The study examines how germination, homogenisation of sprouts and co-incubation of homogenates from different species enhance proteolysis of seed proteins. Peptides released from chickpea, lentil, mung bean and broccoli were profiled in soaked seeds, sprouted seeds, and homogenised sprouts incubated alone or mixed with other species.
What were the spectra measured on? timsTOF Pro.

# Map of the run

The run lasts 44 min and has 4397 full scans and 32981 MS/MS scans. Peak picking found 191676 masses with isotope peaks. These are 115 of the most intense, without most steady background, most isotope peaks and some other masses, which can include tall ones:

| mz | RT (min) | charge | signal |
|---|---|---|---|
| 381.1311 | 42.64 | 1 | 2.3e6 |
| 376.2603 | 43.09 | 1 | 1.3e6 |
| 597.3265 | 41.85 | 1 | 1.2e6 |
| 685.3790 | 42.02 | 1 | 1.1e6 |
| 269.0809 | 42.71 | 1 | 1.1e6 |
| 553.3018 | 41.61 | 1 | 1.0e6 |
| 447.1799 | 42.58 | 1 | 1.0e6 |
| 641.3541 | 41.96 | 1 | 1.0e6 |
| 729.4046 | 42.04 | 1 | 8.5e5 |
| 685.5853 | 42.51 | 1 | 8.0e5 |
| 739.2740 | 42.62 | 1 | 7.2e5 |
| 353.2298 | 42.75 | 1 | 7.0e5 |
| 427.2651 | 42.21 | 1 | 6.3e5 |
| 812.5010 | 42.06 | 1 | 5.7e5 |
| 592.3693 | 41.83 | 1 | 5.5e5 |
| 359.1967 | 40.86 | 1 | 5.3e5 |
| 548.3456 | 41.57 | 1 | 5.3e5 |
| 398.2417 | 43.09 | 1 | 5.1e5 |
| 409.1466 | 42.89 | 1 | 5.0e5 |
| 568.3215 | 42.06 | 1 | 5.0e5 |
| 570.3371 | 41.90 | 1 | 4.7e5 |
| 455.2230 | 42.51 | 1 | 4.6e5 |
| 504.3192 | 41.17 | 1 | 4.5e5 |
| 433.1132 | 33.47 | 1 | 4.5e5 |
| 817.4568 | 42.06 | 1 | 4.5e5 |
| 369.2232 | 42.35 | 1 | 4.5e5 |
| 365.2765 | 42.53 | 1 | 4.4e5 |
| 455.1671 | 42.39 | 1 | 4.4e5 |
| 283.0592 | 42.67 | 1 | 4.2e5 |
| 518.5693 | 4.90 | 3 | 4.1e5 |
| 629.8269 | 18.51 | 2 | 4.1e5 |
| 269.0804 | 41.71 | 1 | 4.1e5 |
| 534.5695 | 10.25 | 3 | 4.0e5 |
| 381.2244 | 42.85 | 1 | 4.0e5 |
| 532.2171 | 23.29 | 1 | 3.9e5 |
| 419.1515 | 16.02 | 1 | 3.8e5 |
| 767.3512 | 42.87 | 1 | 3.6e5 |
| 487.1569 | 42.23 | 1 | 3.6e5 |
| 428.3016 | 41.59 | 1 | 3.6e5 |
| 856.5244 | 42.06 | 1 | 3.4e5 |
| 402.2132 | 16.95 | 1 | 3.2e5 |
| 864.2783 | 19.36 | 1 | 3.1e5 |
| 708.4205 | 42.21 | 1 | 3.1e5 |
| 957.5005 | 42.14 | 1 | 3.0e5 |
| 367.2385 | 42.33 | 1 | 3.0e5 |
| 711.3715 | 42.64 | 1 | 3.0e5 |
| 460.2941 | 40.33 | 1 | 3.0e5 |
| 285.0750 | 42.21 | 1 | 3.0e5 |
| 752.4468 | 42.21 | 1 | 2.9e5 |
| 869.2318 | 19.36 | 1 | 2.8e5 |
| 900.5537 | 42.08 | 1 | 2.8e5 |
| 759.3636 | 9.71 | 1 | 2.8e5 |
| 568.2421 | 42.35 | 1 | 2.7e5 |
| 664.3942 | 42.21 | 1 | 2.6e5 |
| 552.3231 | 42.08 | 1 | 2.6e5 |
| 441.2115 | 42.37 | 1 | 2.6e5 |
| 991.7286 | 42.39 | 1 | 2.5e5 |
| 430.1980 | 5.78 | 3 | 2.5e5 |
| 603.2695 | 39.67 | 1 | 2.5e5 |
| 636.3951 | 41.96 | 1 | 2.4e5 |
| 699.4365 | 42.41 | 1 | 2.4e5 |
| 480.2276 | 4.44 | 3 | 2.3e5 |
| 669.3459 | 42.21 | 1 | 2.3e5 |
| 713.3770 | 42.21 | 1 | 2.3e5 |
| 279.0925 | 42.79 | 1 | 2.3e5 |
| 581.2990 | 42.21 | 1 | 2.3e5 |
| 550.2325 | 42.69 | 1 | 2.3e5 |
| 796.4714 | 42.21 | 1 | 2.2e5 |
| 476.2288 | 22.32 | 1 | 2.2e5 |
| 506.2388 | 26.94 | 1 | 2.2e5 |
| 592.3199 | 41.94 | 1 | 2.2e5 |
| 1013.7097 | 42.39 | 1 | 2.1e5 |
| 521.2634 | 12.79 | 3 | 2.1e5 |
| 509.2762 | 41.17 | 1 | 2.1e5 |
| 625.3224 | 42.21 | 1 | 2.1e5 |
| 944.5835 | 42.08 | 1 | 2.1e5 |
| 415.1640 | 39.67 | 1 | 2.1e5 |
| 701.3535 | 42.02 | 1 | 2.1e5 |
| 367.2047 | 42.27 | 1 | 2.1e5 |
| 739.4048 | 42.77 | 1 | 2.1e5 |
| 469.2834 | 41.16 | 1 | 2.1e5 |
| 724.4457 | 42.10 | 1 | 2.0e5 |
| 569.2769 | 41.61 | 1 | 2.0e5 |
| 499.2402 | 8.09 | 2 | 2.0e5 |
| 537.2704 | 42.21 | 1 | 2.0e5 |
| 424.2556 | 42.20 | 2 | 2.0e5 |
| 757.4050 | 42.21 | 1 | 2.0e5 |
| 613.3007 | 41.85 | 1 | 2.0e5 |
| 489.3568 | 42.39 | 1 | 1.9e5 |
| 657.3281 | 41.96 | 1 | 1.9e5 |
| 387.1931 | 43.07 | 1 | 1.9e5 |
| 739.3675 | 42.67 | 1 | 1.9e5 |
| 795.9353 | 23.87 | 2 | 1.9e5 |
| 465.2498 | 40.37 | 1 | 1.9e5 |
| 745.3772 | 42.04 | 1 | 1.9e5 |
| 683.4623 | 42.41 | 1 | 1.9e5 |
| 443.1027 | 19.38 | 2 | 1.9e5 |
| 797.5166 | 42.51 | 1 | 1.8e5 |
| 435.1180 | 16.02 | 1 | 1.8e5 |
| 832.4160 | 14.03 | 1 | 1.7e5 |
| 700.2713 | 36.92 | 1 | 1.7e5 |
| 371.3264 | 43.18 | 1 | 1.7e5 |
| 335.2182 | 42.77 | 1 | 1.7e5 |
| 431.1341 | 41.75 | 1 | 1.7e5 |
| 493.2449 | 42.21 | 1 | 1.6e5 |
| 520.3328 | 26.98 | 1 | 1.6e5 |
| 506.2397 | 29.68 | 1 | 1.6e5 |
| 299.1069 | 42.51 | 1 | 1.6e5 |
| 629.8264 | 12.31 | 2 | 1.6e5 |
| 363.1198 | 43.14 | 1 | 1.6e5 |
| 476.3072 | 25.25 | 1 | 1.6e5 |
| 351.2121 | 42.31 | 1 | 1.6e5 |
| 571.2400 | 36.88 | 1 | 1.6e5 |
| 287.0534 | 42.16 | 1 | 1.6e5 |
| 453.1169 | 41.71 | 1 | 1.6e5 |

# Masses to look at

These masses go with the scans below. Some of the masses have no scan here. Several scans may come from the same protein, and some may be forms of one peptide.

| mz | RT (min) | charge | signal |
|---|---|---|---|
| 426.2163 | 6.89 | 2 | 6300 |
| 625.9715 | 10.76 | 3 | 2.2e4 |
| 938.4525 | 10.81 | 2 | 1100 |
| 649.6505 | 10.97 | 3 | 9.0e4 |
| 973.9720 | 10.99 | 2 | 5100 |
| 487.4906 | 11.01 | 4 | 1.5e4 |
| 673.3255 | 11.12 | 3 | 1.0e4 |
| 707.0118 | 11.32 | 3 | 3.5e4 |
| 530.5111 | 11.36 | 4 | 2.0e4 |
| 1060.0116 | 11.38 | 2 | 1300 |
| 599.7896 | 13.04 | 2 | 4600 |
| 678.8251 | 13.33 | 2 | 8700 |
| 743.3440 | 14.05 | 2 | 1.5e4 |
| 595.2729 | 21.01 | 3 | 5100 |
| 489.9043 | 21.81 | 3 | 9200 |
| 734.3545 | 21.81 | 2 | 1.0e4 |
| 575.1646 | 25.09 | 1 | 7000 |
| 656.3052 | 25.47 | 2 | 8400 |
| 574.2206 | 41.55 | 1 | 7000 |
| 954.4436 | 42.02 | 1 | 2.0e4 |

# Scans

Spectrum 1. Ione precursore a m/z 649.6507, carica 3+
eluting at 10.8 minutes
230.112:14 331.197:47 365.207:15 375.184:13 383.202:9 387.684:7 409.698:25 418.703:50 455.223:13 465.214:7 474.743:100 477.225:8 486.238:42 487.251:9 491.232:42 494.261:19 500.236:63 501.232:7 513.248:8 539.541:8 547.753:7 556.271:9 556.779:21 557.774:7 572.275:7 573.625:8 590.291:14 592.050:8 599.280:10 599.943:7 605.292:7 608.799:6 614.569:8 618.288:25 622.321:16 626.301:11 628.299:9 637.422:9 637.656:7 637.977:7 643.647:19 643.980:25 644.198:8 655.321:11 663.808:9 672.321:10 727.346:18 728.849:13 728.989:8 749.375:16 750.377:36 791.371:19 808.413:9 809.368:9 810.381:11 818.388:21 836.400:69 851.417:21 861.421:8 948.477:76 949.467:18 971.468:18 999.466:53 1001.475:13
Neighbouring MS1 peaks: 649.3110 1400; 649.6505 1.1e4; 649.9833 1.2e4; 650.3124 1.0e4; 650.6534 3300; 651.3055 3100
Fragment assignments: 230.112 int TQ; 331.197 y3; 365.207 b3; 375.184 b7^2+; 383.202 int RPE; 409.698 b8-H2O^2+; 418.703 b8^2+; 455.223 int PTQQ; 474.743 y8^2+; 477.225 y4-NH3; 491.232 b9-H2O^2+; 494.261 y4; 500.236 b9^2+; 547.753 y9-NH3^2+; 556.271 y9^2+; 599.280 b11^2+; 605.292 y5-NH3; 618.288 int PTQQY; 622.321 y5; 628.299 y11^2+; 643.647 p-H2O^3+; 643.980 p-NH3^3+; 727.346 b13^2+; 749.375 b7; 750.377 y6; 818.388 b8-H2O; 836.400 b8; 851.417 y7; 861.421 y15-NH3^2+; 948.477 y8; 971.468 a9; 999.466 b9
Best hit: AHRPETGSYPTQQYPSK (firm)
Protein: P24 oleosin (LOC101509783, A0A1S2XJM3)

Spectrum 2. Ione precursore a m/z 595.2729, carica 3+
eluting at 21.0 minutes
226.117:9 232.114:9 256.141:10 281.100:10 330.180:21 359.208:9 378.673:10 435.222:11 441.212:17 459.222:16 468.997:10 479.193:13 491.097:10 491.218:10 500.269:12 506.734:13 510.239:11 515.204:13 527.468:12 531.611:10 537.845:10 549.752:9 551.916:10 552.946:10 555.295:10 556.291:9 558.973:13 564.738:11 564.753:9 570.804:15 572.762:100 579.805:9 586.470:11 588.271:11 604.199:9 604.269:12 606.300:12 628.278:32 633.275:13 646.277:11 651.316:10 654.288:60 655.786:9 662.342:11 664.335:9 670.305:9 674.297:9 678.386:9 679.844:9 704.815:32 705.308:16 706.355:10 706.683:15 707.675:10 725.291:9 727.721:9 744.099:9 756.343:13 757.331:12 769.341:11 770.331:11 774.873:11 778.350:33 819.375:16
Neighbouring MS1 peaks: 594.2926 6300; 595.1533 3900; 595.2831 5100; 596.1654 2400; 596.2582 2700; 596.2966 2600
Fragment assignments: 378.673 y6^2+; 459.222 b4-H2O; 491.218 y4; 572.762 y9^2+; 628.278 y5; 654.288 y10^2+; 704.815 y11^2+; 756.343 y6; 769.341 y12-H2O^2+; 778.350 y12^2+; 819.375 y13-NH3^2+
Best hit: EVFTYPQYQHRSDN (firm)
Protein: P24 oleosin (LOC101509783, A0A1S2XJM3)

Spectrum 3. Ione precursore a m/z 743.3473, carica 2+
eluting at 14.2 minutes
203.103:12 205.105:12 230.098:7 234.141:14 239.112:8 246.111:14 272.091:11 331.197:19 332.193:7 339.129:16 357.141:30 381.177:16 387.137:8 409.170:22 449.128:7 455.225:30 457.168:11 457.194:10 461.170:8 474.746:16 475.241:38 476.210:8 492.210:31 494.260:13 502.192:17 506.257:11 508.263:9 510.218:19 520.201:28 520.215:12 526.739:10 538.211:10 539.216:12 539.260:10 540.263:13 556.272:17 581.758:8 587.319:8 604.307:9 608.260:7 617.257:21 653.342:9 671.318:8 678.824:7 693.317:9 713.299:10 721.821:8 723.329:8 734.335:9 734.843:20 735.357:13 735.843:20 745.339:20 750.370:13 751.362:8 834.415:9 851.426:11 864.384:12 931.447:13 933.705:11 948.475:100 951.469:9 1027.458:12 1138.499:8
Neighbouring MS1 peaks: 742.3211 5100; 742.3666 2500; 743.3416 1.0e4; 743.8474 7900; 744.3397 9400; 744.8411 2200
Compared with scan 1, the neutral mass is about 461.25 Da lighter. The peaks in common include that scan's y3, y4, y6, y7, y8, y8^2+ and y9^2+. Shifted by that mass: that scan's b9 to 538.211 (b5 here).
Fragment assignments: 203.103 a2; 234.141 y2; 331.197 y3; 357.141 b4-H2O; 409.170 int TGSY; 455.225 int PTQQ; 474.746 y8^2+; 476.210 int QYPS; 494.260 y4; 510.218 a5; 520.201 b5-H2O; 538.211 b5; 556.272 y9^2+; 604.307 y5-H2O; 617.257 b6-H2O; 678.824 y12^2+; 734.335 p-H2O^2+; 734.843 p-NH3^2+; 750.370 y6; 851.426 y7; 864.384 b8; 931.447 y8-NH3; 948.475 y8
Best hit: ETGSYPTQQYPSK (firm)
Protein: P24 oleosin (LOC101509783, A0A1S2XJM3)

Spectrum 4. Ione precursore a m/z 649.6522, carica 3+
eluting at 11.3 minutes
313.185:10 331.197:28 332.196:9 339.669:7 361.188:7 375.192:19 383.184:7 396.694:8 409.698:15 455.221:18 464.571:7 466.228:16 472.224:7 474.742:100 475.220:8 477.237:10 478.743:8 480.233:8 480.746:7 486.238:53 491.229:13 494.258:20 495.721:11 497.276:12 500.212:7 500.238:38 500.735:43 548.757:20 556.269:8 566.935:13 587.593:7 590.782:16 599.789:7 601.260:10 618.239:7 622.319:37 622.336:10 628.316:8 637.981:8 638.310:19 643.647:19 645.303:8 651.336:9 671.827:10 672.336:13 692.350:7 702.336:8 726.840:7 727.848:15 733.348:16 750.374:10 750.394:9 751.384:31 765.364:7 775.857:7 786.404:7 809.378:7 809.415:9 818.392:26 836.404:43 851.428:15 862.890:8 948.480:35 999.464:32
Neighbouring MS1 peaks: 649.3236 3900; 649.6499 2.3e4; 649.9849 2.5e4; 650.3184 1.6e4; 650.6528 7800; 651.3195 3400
The same precursor as scan 1 and at about the same time. The peaks in common include scan 1's y3, y4, y5, y6, y7, y8, y8^2+ and y9^2+.
Fragment assignments: 313.185 y3-H2O; 331.197 y3; 375.192 b7^2+; 409.698 b8-H2O^2+; 455.221 int PTQQ; 466.228 y8-NH3^2+; 474.742 y8^2+; 477.237 y4-NH3; 491.229 b9-H2O^2+; 494.258 y4; 500.238 b9^2+; 500.735 b9^2+ isotope; 548.757 b10^2+; 556.269 y9^2+; 590.782 b11-NH3^2+; 599.789 y10^2+; 622.319 y5; 643.647 p-H2O^3+; 692.350 b6; 733.348 y6-NH3; 750.374 y6; 818.392 b8-H2O; 836.404 b8; 851.428 y7; 948.480 y8; 999.464 b9
Best hit: AHRPETGSYPTQQYPSK (firm)
Protein: P24 oleosin (LOC101509783, A0A1S2XJM3)

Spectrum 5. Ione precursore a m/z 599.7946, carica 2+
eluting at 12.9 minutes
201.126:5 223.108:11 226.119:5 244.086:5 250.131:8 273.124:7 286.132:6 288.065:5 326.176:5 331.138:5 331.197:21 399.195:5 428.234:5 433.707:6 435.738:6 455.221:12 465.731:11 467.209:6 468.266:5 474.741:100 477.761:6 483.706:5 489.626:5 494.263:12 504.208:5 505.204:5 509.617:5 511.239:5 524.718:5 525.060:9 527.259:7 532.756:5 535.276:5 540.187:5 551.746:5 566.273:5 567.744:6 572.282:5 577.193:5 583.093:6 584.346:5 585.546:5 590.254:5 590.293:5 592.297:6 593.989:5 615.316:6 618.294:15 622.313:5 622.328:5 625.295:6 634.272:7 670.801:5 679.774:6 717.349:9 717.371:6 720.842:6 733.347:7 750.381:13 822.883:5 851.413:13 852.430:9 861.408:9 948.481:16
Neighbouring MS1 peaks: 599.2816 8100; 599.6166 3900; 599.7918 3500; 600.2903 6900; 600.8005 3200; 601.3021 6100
Against scan 3, the neutral mass is about 287.11 Da lighter. The peaks in common include scan 3's y3, y4, y6, y7, y8 and y8^2+.
Fragment assignments: 223.108 a2; 331.197 y3; 455.221 int PTQQ; 465.731 y8-H2O^2+; 474.741 y8^2+; 494.263 y4; 622.313 y5; 733.347 y6-NH3; 750.381 y6; 851.413 y7; 948.481 y8
Best hit: SYPTQQYPSK (firm)
Protein: P24 oleosin (LOC101509783, A0A1S2XJM3)

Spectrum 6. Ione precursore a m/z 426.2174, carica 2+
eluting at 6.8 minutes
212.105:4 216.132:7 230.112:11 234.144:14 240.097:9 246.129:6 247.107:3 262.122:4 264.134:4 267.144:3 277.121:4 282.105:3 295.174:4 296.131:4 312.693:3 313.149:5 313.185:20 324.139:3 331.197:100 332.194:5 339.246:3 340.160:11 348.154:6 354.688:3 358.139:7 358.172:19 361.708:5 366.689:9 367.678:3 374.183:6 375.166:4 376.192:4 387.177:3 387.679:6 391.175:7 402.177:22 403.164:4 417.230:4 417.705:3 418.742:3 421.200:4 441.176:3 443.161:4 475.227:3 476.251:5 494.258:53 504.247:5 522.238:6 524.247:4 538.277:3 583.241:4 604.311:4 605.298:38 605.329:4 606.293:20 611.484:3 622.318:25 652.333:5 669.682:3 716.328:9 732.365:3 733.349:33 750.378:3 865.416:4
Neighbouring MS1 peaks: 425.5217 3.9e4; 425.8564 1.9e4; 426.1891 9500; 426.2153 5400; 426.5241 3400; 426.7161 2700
Against scan 5, this peptide measures about 347.15 Da lighter. The peaks in common include that scan's y3, y4, y5 and y6.
Fragment assignments: 212.105 b2-H2O; 216.132 y2-H2O; 230.112 b2; 234.144 y2; 313.185 y3-H2O; 331.197 y3; 340.160 b3-H2O; 348.154 int YPS; 358.172 b3; 366.689 y6-H2O^2+; 417.705 p-NH3^2+; 476.251 y4-H2O; 494.258 y4; 604.311 y5-H2O; 605.298 y5-NH3; 622.318 y5; 732.365 y6-H2O; 733.349 y6-NH3; 750.378 y6
Best hit: TQQYPSK (firm)
Protein: P24 oleosin (LOC101509783, A0A1S2XJM3)

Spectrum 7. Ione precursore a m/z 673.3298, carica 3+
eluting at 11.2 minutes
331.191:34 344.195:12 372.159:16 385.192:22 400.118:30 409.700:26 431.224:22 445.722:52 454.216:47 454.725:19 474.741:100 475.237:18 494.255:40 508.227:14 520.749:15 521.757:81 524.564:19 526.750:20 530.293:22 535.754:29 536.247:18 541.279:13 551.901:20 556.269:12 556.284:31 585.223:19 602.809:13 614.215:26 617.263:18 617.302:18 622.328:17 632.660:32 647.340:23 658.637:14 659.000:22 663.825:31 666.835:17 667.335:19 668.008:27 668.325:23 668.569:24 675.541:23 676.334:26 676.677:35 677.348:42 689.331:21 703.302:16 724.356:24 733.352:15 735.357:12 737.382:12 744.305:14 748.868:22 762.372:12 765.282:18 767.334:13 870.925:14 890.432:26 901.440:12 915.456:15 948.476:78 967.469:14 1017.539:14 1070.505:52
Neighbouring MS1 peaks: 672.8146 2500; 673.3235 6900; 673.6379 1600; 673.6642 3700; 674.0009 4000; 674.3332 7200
Against scan 4, this peptide measures about 71.03 Da heavier. The peaks in common include that scan's y4, y5, y8, y8^2+ and y9^2+. Shifted by that mass, divided by the ion's charge: that scan's b9 to 1070.505 (b10 here), b9^2+ to 535.754 (b10^2+ here).
Fragment assignments: 454.216 b9^2+; 474.741 y8^2+; 494.255 y4; 526.750 b10-H2O^2+; 535.754 b10^2+; 556.269 y9^2+; 622.328 y5; 667.335 p-H2O^3+; 733.352 y6-NH3; 948.476 y8; 1070.505 b10
Best hit: AAHRPETGSYPTQQYPSK (tentative)
Protein: P24 oleosin (LOC101509783, A0A1S2XJM3), if the peptide is right

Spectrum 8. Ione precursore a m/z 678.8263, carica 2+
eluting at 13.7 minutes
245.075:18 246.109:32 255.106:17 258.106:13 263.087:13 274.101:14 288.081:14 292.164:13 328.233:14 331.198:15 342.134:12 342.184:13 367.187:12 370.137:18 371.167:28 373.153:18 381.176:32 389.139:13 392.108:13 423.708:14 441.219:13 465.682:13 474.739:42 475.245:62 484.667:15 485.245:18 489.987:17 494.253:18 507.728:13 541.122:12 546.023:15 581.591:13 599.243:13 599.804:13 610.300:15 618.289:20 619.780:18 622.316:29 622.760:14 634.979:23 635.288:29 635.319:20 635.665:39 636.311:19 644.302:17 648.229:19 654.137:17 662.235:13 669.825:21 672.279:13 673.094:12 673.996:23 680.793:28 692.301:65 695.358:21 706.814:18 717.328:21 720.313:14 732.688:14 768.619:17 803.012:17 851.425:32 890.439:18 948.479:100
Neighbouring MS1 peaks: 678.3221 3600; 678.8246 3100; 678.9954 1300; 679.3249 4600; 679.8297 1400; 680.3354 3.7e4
Relative to scan 3, this peptide measures about 129.04 Da lighter. Shared peaks include scan 3's y3, y4, y7, y8 and y8^2+.
Fragment assignments: 246.109 b3; 331.198 y3; 474.739 y8^2+; 494.253 y4; 618.289 int PTQQY; 619.780 y11-NH3^2+; 622.316 y5; 669.825 p-H2O^2+; 717.328 b7-H2O; 851.425 y7; 948.479 y8
Best hit: TGSYPTQQYPSK (firm)
Protein: P24 oleosin (LOC101509783, A0A1S2XJM3)

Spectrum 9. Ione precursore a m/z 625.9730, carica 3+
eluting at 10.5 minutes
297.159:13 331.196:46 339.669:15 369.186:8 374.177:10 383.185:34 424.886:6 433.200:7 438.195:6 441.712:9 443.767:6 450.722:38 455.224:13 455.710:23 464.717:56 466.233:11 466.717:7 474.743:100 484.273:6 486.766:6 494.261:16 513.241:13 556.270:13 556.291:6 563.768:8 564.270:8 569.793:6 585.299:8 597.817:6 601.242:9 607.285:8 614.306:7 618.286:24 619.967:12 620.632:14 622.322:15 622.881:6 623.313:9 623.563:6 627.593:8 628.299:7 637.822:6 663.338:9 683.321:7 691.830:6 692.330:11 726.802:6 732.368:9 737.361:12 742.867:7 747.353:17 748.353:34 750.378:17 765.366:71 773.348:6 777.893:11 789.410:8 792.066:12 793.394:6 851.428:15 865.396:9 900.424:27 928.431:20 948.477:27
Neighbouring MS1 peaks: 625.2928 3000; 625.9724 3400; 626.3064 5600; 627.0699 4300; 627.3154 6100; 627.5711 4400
Against scan 1, the neutral mass is about 71.03 Da lighter. Recurring here: scan 1's y4, y5, y6, y7, y8, y8^2+, y9^2+ and y11^2+. Shifted by that mass, divided by the ion's charge: scan 1's b7^2+ to 339.669 (b6^2+ here), b8 to 765.366 (b7 here), b8^2+ to 383.185 (b7^2+ here), b9 to 928.431 (b8 here), b9^2+ to 464.717 (b8^2+ here).
Fragment assignments: 331.196 y3; 339.669 b6^2+; 374.177 b7-H2O^2+; 383.185 b7^2+; 455.224 int PTQQ; 455.710 b8-H2O^2+; 464.717 b8^2+; 466.233 y8-NH3^2+; 474.743 y8^2+; 494.261 y4; 513.241 b9^2+; 556.270 y9^2+; 563.768 b10^2+; 564.270 b10^2+ isotope; 618.286 int PTQQY; 619.967 p-H2O^3+; 622.322 y5; 628.299 y11^2+; 683.321 b12-NH3^2+; 691.830 b12^2+; 732.368 y6-H2O; 747.353 b7-H2O; 750.378 y6; 765.366 b7; 773.348 b13^2+; 851.428 y7; 865.396 b15^2+; 928.431 b8; 948.477 y8
Best hit: HRPETGSYPTQQYPSK (firm)
Protein: P24 oleosin (LOC101509783, A0A1S2XJM3)

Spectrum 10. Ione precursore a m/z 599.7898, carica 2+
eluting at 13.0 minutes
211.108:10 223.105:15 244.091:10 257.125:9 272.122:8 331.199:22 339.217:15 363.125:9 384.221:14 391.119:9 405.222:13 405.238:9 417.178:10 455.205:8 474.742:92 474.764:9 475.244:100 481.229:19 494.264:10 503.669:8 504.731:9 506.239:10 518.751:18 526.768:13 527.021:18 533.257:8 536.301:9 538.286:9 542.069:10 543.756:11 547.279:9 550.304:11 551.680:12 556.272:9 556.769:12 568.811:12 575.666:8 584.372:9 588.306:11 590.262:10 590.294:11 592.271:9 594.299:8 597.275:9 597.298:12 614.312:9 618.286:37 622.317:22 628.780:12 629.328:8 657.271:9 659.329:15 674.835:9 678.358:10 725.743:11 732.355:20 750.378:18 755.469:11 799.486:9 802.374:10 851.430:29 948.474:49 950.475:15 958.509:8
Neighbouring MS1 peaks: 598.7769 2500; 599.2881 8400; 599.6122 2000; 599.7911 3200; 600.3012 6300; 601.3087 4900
The same precursor as scan 5 and at about the same time. Shared peaks include that scan's y3, y4, y5, y6, y7, y8 and y8^2+.
Fragment assignments: 223.105 a2; 331.199 y3; 474.742 y8^2+; 475.244 y8^2+ isotope; 494.264 y4; 547.279 y9-H2O^2+; 556.272 y9^2+; 556.769 y9^2+ isotope; 618.286 int PTQQY; 622.317 y5; 732.355 y6-H2O; 750.378 y6; 851.430 y7; 948.474 y8
Best hit: SYPTQQYPSK (firm)
Protein: P24 oleosin (LOC101509783, A0A1S2XJM3)

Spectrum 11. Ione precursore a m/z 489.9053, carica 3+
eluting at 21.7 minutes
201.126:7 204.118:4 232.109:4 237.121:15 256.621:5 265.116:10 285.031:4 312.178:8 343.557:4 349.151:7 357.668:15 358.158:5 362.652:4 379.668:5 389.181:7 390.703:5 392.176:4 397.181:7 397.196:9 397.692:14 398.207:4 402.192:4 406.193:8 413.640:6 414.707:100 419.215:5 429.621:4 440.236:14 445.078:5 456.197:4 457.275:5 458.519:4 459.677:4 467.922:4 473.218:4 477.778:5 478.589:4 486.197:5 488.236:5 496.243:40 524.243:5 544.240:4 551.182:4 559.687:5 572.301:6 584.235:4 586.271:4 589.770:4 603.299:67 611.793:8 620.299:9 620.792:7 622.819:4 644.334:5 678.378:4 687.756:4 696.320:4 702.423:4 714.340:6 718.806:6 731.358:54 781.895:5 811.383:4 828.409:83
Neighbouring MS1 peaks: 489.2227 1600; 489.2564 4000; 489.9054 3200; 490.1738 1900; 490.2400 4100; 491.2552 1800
Against scan 2, this peptide measures about 316.10 Da lighter. Shifted by that mass, divided by the ion's charge: scan 2's y5 to 312.178 (y2 here), y6 to 440.236 (y3 here), y9^2+ to 414.707 (y6^2+ here), y10^2+ to 496.243 (y7^2+ here), y12^2+ to 620.299 (y9^2+ here).
Fragment assignments: 265.116 int TY; 312.178 y2; 357.668 y5-NH3^2+; 389.181 int YPQ; 406.193 y6-NH3^2+; 414.707 y6^2+; 440.236 y3; 496.243 y7^2+; 586.271 y4-NH3; 603.299 y4; 620.299 y9^2+; 731.358 y5; 811.383 y6-NH3; 828.409 y6
Best hit: EVFTYPQYQHR (firm)
Protein: P24 oleosin (LOC101509783, A0A1S2XJM3)

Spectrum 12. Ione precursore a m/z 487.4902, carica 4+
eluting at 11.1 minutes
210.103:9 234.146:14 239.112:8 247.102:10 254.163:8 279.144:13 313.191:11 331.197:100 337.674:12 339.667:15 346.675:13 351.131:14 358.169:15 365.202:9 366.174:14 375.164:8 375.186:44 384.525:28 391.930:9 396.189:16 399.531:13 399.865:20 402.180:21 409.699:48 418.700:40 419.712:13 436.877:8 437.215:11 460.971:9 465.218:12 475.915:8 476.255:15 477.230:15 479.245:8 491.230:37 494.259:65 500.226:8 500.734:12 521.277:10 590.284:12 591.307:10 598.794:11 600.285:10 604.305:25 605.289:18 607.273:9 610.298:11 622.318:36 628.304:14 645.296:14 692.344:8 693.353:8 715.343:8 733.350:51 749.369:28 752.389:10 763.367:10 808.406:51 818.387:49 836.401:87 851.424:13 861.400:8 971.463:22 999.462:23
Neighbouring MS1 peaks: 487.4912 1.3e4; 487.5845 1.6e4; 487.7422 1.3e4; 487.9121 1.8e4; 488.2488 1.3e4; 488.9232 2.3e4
Same neutral mass as scan 1, in a different charge state and at about the same time. The peaks in common include that scan's b8^2+, b9, b9^2+, y3, y4, y5, y7 and y11^2+.
Fragment assignments: 234.146 y2; 254.163 int RP; 313.191 y3-H2O; 331.197 y3; 337.674 b6-H2O^2+; 346.675 b6^2+; 358.169 int TQQ; 365.202 b3; 366.174 b10^3+; 375.186 b7^2+; 399.865 b11^3+; 409.699 b8-H2O^2+; 418.700 b8^2+; 476.255 y4-H2O; 477.230 y4-NH3; 491.230 b9-H2O^2+; 494.259 y4; 500.226 b9^2+; 590.284 b11-H2O^2+; 591.307 b5; 604.305 y5-H2O; 605.289 y5-NH3; 622.318 y5; 628.304 y11^2+; 692.344 b6; 715.343 int PTQQYP; 733.350 y6-NH3; 749.369 b7; 808.406 a8; 818.387 b8-H2O; 836.401 b8; 851.424 y7; 861.400 y15-NH3^2+; 971.463 a9; 999.462 b9
Best hit: AHRPETGSYPTQQYPSK (firm)
Protein: P24 oleosin (LOC101509783, A0A1S2XJM3)

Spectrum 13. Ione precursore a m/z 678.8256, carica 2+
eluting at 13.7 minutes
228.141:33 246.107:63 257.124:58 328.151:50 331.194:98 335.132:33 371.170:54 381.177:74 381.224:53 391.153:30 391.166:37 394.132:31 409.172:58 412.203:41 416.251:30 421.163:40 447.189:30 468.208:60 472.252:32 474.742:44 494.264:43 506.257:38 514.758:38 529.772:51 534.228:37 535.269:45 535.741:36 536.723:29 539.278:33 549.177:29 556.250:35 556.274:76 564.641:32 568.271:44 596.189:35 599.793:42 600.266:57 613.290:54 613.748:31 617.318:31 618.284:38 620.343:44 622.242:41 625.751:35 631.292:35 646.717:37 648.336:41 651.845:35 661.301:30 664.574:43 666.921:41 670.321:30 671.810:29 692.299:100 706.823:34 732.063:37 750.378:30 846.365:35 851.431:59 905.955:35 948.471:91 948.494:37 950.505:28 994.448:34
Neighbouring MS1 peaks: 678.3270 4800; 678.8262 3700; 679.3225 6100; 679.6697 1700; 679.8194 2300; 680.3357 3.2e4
Same precursor as scan 8 and at about the same time. The peaks in common include that scan's b3, y3, y4, y7, y8 and y8^2+.
Fragment assignments: 246.107 b3; 331.194 y3; 381.177 a4; 391.166 b4-H2O; 409.172 b4; 474.742 y8^2+; 494.264 y4; 556.274 y9^2+; 599.793 y10^2+; 618.284 int PTQQY; 670.321 p-NH3^2+; 750.378 y6; 846.365 b8-NH3; 851.431 y7; 948.471 y8
Best hit: TGSYPTQQYPSK (firm)
Protein: P24 oleosin (LOC101509783, A0A1S2XJM3)

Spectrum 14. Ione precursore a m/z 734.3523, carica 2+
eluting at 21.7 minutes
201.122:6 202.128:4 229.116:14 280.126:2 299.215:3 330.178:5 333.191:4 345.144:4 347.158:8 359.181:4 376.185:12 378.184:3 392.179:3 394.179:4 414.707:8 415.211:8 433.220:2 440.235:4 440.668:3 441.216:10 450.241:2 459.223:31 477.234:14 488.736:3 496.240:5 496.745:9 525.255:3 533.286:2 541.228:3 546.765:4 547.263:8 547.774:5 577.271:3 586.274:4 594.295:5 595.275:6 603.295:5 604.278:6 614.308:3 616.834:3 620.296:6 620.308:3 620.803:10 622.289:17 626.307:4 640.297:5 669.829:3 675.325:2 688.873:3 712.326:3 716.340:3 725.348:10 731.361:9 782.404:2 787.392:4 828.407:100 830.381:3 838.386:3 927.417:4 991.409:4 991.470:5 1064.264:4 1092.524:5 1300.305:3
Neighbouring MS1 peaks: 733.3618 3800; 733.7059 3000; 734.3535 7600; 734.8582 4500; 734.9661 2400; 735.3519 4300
Same neutral mass as scan 11, in a different charge state and at about the same time. The peaks in common include scan 11's y3, y4, y5, y6, y6^2+, y7^2+ and y9^2+.
Fragment assignments: 201.122 a2; 229.116 b2; 376.185 b3; 414.707 y6^2+; 415.211 y6^2+ isotope; 440.235 y3; 459.223 b4-H2O; 477.234 b4; 496.240 y7^2+; 546.765 y8^2+; 586.274 y4-NH3; 603.295 y4; 620.296 y9^2+; 622.289 b5-H2O; 640.297 b5; 669.829 y10^2+; 725.348 p-H2O^2+; 731.361 y5; 828.407 y6; 991.470 y7; 1092.524 y8
Best hit: EVFTYPQYQHR (firm)
Protein: P24 oleosin (LOC101509783, A0A1S2XJM3)

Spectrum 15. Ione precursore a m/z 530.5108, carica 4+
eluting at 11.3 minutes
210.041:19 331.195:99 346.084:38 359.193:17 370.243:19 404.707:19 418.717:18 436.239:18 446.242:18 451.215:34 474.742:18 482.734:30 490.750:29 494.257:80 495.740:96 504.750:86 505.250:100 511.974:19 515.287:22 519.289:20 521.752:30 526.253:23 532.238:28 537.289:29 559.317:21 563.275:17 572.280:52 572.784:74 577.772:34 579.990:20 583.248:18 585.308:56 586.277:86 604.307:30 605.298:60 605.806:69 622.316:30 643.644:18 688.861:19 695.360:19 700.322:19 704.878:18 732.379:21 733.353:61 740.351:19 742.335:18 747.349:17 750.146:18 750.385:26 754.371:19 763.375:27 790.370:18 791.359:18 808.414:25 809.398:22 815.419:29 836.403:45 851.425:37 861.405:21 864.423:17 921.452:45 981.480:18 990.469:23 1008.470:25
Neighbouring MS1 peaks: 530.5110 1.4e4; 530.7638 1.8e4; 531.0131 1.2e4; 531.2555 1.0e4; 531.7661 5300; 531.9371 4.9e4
Against scan 4, the neutral mass is about 172.08 Da heavier. Recurring here: scan 4's y3, y4, y5, y6, y7 and y8^2+. Shifted by that mass, divided by the ion's charge: that scan's b6 to 864.423 (b8 here), b8 to 1008.470 (b10 here), b9^2+ to 586.277 (b11^2+ here).
Fragment assignments: 331.195 y3; 436.239 int AAHR; 474.742 y8^2+; 494.257 y4; 495.740 b10-H2O^2+; 504.750 b10^2+; 505.250 y18^4+; 526.253 p-NH3^4+; 537.289 b5; 577.772 b11-NH3^2+; 586.277 b11^2+; 604.307 y5-H2O; 605.298 y5-NH3; 622.316 y5; 732.379 y6-H2O; 733.353 y6-NH3; 740.351 b14-H2O^2+; 750.385 y6; 763.375 b7; 851.425 y7; 861.405 y15-NH3^2+; 864.423 b8; 921.452 b9; 990.469 b10-H2O; 1008.470 b10
Best hit: TAAHRPETGSYPTQQYPSK (firm)
Protein: P24 oleosin (LOC101509783, A0A1S2XJM3)

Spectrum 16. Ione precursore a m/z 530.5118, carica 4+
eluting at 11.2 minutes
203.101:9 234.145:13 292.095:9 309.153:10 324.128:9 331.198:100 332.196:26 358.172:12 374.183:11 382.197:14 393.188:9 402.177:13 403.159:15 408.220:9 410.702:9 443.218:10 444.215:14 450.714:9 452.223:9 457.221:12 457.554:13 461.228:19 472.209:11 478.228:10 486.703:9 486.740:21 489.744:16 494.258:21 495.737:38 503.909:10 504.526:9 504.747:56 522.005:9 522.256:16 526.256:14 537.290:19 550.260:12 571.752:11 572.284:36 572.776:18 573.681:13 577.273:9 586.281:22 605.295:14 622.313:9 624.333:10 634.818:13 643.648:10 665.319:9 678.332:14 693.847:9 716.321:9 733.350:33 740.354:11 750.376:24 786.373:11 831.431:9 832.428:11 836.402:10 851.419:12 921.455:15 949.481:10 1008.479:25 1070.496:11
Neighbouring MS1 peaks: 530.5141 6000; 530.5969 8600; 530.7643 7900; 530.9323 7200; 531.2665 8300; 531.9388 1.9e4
The same precursor as scan 15 and at about the same time. Shared peaks include that scan's b10, b10^2+, b11^2+, y3, y4, y5, y6 and y7.
Fragment assignments: 234.145 y2; 331.198 y3; 358.172 int TQQ; 382.197 b7^2+; 452.223 b9-H2O^2+; 457.221 b13^3+; 457.554 b13^3+ isotope; 461.228 b9^2+; 494.258 y4; 495.737 b10-H2O^2+; 504.747 b10^2+; 526.256 p-NH3^4+; 537.290 b5; 577.273 b11-H2O^2+; 586.281 b11^2+; 605.295 y5-NH3; 622.313 y5; 733.350 y6-NH3; 740.354 b14-H2O^2+; 750.376 y6; 851.419 y7; 921.455 b9; 1008.479 b10
Best hit: TAAHRPETGSYPTQQYPSK (firm)
Protein: P24 oleosin (LOC101509783, A0A1S2XJM3)

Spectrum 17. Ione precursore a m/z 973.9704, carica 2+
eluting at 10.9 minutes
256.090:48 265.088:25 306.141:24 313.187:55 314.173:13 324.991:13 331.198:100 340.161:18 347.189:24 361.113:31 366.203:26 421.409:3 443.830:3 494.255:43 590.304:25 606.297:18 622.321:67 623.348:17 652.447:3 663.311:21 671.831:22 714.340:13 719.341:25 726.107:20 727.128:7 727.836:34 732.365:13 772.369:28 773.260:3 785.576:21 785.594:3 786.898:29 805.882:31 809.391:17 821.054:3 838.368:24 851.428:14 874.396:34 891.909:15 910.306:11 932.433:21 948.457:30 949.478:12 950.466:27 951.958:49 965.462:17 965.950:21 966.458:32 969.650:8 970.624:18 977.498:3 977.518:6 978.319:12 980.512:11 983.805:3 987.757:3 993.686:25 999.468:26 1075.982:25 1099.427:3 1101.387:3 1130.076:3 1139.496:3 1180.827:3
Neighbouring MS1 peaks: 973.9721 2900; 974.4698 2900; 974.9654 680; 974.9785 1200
The same neutral mass and time as scan 1, whose b9, y3, y4, y5, y7 and y8 recur. So it is probably the same peptide, though this scan can't settle it alone.
Fragment assignments: -
Best hit: no reliable match

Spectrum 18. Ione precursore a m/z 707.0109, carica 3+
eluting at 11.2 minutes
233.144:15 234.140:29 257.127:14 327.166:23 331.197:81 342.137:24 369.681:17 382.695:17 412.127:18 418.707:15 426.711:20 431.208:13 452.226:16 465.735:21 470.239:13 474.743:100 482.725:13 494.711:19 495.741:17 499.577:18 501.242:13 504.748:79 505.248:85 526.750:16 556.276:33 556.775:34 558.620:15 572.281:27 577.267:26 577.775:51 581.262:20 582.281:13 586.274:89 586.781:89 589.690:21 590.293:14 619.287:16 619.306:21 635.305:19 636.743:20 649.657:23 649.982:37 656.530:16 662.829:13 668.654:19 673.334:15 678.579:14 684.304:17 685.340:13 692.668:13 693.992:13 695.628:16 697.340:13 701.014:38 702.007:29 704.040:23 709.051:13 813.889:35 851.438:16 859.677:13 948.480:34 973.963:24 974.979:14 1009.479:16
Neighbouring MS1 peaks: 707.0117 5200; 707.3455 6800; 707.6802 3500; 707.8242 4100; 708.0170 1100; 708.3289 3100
The same neutral mass as scan 15, in a different charge state and at about the same time. The peaks in common include scan 15's b10^2+, b11^2+, y3, y7 and y8^2+.
Fragment assignments: 234.140 y2; 257.127 int QQ; 327.166 int PTQ; 331.197 y3; 452.226 b9-H2O^2+; 465.735 y8-H2O^2+; 474.743 y8^2+; 495.741 b10-H2O^2+; 504.748 b10^2+; 505.248 b10^2+ isotope; 556.276 y9^2+; 556.775 y9^2+ isotope; 577.267 b11-H2O^2+; 577.775 b11-NH3^2+; 586.274 b11^2+; 586.781 b11^2+ isotope; 619.287 y11-H2O^2+; 673.334 y18^3+; 685.340 b13^2+; 701.014 p-H2O^3+; 851.438 y7; 948.480 y8; 973.963 y17^2+; 1009.479 y18^2+
Best hit: TAAHRPETGSYPTQQYPSK (good)
Protein: P24 oleosin (LOC101509783, A0A1S2XJM3)

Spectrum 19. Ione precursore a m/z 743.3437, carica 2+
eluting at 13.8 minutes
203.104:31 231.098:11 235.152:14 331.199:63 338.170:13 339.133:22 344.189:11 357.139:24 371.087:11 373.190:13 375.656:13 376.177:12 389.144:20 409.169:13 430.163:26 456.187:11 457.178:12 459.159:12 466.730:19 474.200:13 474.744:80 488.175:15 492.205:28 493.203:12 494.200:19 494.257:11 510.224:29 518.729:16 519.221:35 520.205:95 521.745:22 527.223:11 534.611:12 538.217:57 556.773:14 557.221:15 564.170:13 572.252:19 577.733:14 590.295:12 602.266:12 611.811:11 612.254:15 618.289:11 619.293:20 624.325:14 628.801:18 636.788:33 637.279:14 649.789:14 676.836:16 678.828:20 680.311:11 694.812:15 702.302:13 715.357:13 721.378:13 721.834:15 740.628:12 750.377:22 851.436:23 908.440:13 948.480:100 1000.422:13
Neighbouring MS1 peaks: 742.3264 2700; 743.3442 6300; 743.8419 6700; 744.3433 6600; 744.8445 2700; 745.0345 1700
The same precursor as scan 3 and at about the same time. The peaks in common include scan 3's b5, y3, y4, y6, y7, y8, y8^2+ and y12^2+.
Fragment assignments: 203.104 a2; 231.098 b2; 331.199 y3; 357.139 b4-H2O; 474.744 y8^2+; 494.257 y4; 510.224 a5; 520.205 b5-H2O; 538.217 b5; 618.289 int PTQQY; 619.293 y11-H2O^2+; 678.828 y12^2+; 750.377 y6; 851.436 y7; 948.480 y8
Best hit: ETGSYPTQQYPSK (firm)
Protein: P24 oleosin (LOC101509783, A0A1S2XJM3)

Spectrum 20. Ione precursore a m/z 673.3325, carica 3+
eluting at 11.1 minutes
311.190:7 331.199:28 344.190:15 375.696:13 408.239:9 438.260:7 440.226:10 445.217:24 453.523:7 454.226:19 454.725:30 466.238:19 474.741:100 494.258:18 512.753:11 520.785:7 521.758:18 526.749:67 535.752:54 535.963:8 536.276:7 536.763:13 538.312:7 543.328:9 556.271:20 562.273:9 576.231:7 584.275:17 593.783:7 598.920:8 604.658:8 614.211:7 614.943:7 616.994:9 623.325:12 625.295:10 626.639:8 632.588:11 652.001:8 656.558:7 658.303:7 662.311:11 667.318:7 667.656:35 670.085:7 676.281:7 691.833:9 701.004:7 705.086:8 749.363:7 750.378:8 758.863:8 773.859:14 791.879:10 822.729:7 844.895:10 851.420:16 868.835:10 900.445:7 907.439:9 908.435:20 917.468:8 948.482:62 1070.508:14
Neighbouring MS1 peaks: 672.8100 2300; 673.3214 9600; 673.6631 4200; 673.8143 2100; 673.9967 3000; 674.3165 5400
Compared with scan 4, this peptide measures about 71.04 Da heavier. Shared peaks include that scan's y3, y4, y6, y7, y8, y8^2+ and y9^2+. Moved by the same mass, divided by the ion's charge: that scan's b8 to 907.439 (b9 here), b9 to 1070.508 (b10 here), b9^2+ to 535.752 (b10^2+ here), b10^2+ to 584.275 (b11^2+ here).
Fragment assignments: 331.199 y3; 375.696 y6^2+; 445.217 b9-H2O^2+; 454.226 b9^2+; 466.238 y8-NH3^2+; 474.741 y8^2+; 494.258 y4; 526.749 b10-H2O^2+; 535.752 b10^2+; 556.271 y9^2+; 584.275 b11^2+; 667.318 p-H2O^3+; 667.656 p-NH3^3+; 750.378 y6; 791.879 y14^2+; 851.420 y7; 907.439 b9; 948.482 y8; 1070.508 b10
Best hit: AAHRPETGSYPTQQYPSK (good)
Protein: P24 oleosin (LOC101509783, A0A1S2XJM3)

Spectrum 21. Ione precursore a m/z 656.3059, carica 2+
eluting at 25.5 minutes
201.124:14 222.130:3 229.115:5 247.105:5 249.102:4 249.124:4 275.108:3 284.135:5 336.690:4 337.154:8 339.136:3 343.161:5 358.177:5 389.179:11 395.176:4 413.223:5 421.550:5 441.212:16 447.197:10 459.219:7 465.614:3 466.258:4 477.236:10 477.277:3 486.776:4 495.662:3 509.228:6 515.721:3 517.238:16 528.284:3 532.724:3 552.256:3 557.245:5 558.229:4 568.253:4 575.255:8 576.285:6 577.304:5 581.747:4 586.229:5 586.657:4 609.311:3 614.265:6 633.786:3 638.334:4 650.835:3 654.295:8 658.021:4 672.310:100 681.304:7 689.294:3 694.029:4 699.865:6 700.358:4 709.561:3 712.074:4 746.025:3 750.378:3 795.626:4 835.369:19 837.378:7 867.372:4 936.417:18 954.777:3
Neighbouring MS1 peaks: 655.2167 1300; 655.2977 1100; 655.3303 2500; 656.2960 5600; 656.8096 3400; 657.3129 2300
Compared with scan 14, the neutral mass is about 156.09 Da lighter. Shared peaks include that scan's b2 and b4. Shifted by that mass: that scan's y3 to 284.135 (y2 here), y4 to 447.197 (y3 here), y5 to 575.255 (y4 here), y6 to 672.310 (y5 here), y7 to 835.369 (y6 here).
Fragment assignments: 201.124 a2; 229.115 b2; 249.124 int FT; 284.135 y2; 358.177 b3-H2O; 389.179 int YPQ; 447.197 y3; 459.219 b4-H2O; 477.236 b4; 517.238 int PQYQ; 557.245 y4-H2O; 558.229 y4-NH3; 575.255 y4; 672.310 y5; 835.369 y6; 936.417 y7
Best hit: EVFTYPQYQH (firm)
Protein: P24 oleosin (LOC101509783, A0A1S2XJM3)

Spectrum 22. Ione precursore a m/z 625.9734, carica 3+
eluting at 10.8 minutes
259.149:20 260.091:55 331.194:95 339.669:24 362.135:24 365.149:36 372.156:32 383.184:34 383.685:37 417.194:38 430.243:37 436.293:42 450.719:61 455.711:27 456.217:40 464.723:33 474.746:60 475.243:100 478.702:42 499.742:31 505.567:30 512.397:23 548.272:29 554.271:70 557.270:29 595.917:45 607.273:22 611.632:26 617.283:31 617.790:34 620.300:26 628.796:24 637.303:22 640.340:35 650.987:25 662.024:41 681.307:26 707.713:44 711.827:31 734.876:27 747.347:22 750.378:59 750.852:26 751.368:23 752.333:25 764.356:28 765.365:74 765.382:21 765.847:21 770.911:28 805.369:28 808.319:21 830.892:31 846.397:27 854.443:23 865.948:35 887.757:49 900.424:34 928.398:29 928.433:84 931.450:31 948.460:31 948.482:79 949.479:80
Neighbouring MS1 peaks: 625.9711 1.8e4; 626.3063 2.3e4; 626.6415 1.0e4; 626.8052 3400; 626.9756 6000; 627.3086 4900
The same precursor as scan 9 and at about the same time. Shared peaks include scan 9's b7, b7^2+, b8, b8^2+, y3, y6, y8 and y8^2+.
Fragment assignments: 331.194 y3; 339.669 b6^2+; 383.184 b7^2+; 455.711 b8-H2O^2+; 464.723 b8^2+; 474.746 y8^2+; 620.300 p-NH3^3+; 747.347 b7-H2O; 750.378 y6; 764.356 b13-H2O^2+; 765.365 b7; 928.433 b8; 931.450 y8-NH3; 948.482 y8; 949.479 y8 isotope
Best hit: HRPETGSYPTQQYPSK (good)
Protein: P24 oleosin (LOC101509783, A0A1S2XJM3)

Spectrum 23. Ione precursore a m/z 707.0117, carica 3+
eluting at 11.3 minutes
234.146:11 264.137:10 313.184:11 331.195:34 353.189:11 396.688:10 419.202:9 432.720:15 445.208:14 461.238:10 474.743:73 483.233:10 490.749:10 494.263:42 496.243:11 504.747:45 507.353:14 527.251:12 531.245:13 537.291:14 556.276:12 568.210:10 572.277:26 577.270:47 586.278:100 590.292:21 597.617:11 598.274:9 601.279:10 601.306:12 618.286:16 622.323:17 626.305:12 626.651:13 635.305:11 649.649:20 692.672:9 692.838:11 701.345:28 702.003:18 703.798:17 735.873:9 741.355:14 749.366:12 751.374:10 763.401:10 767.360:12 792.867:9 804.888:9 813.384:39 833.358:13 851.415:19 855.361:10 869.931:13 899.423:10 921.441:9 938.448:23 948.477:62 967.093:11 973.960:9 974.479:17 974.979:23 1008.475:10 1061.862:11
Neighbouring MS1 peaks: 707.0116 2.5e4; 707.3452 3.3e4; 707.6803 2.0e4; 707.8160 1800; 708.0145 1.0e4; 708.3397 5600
Same neutral mass as scan 15, at another charge and at about the same time. Recurring here: scan 15's b10, b10^2+, b11^2+, y3, y4, y5, y7 and y8^2+.
Fragment assignments: 234.146 y2; 313.184 y3-H2O; 331.195 y3; 432.720 b8^2+; 461.238 b9^2+; 474.743 y8^2+; 494.263 y4; 496.243 b10-NH3^2+; 504.747 b10^2+; 537.291 b5; 556.276 y9^2+; 577.270 b11-H2O^2+; 586.278 b11^2+; 618.286 int PTQQY; 622.323 y5; 649.649 y17^3+; 701.345 p-NH3^3+; 749.366 b14^2+; 804.888 b15-NH3^2+; 813.384 b15^2+; 851.415 y7; 869.931 y15^2+; 921.441 b9; 938.448 y16^2+; 948.477 y8; 973.960 y17^2+; 1008.475 b10
Best hit: TAAHRPETGSYPTQQYPSK (firm)
Protein: P24 oleosin (LOC101509783, A0A1S2XJM3)

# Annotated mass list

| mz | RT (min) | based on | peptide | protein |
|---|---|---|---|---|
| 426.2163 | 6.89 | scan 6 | TQQYPSK | P24 oleosin (A0A1S2XJM3) |
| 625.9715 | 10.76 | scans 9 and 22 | HRPETGSYPTQQYPSK | P24 oleosin (A0A1S2XJM3) |
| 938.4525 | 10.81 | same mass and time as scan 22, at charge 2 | HRPETGSYPTQQYPSK | P24 oleosin (A0A1S2XJM3) |
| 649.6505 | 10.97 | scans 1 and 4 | AHRPETGSYPTQQYPSK | P24 oleosin (A0A1S2XJM3) |
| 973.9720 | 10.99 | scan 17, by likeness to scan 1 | AHRPETGSYPTQQYPSK | P24 oleosin (A0A1S2XJM3) |
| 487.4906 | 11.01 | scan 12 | AHRPETGSYPTQQYPSK | P24 oleosin (A0A1S2XJM3) |
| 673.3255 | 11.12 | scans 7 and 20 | AAHRPETGSYPTQQYPSK | P24 oleosin (A0A1S2XJM3) |
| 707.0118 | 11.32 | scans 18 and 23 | TAAHRPETGSYPTQQYPSK | P24 oleosin (A0A1S2XJM3) |
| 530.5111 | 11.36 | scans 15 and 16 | TAAHRPETGSYPTQQYPSK | P24 oleosin (A0A1S2XJM3) |
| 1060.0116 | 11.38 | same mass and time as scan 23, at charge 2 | TAAHRPETGSYPTQQYPSK | P24 oleosin (A0A1S2XJM3) |
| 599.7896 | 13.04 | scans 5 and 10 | SYPTQQYPSK | P24 oleosin (A0A1S2XJM3) |
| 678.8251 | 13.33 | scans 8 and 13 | TGSYPTQQYPSK | P24 oleosin (A0A1S2XJM3) |
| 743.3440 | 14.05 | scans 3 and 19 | ETGSYPTQQYPSK | P24 oleosin (A0A1S2XJM3) |
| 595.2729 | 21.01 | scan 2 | EVFTYPQYQHRSDN | P24 oleosin (A0A1S2XJM3) |
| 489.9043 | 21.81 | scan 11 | EVFTYPQYQHR | P24 oleosin (A0A1S2XJM3) |
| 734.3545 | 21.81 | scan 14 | EVFTYPQYQHR | P24 oleosin (A0A1S2XJM3) |
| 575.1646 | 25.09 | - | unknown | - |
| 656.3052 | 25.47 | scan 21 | EVFTYPQYQH | P24 oleosin (A0A1S2XJM3) |
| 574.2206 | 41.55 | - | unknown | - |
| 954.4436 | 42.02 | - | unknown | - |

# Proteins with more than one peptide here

- Scans 1, 2, 3, 4, 5, 6, 8, 9, 10, 11, 12, 13, 14, 15, 16, 18, 19, 20, 21, 22 and 23: 11 peptides of P24 oleosin (LOC101509783, A0A1S2XJM3). These scans cover residues 11-43 of its 193 residues. Scan 7 may belong here too.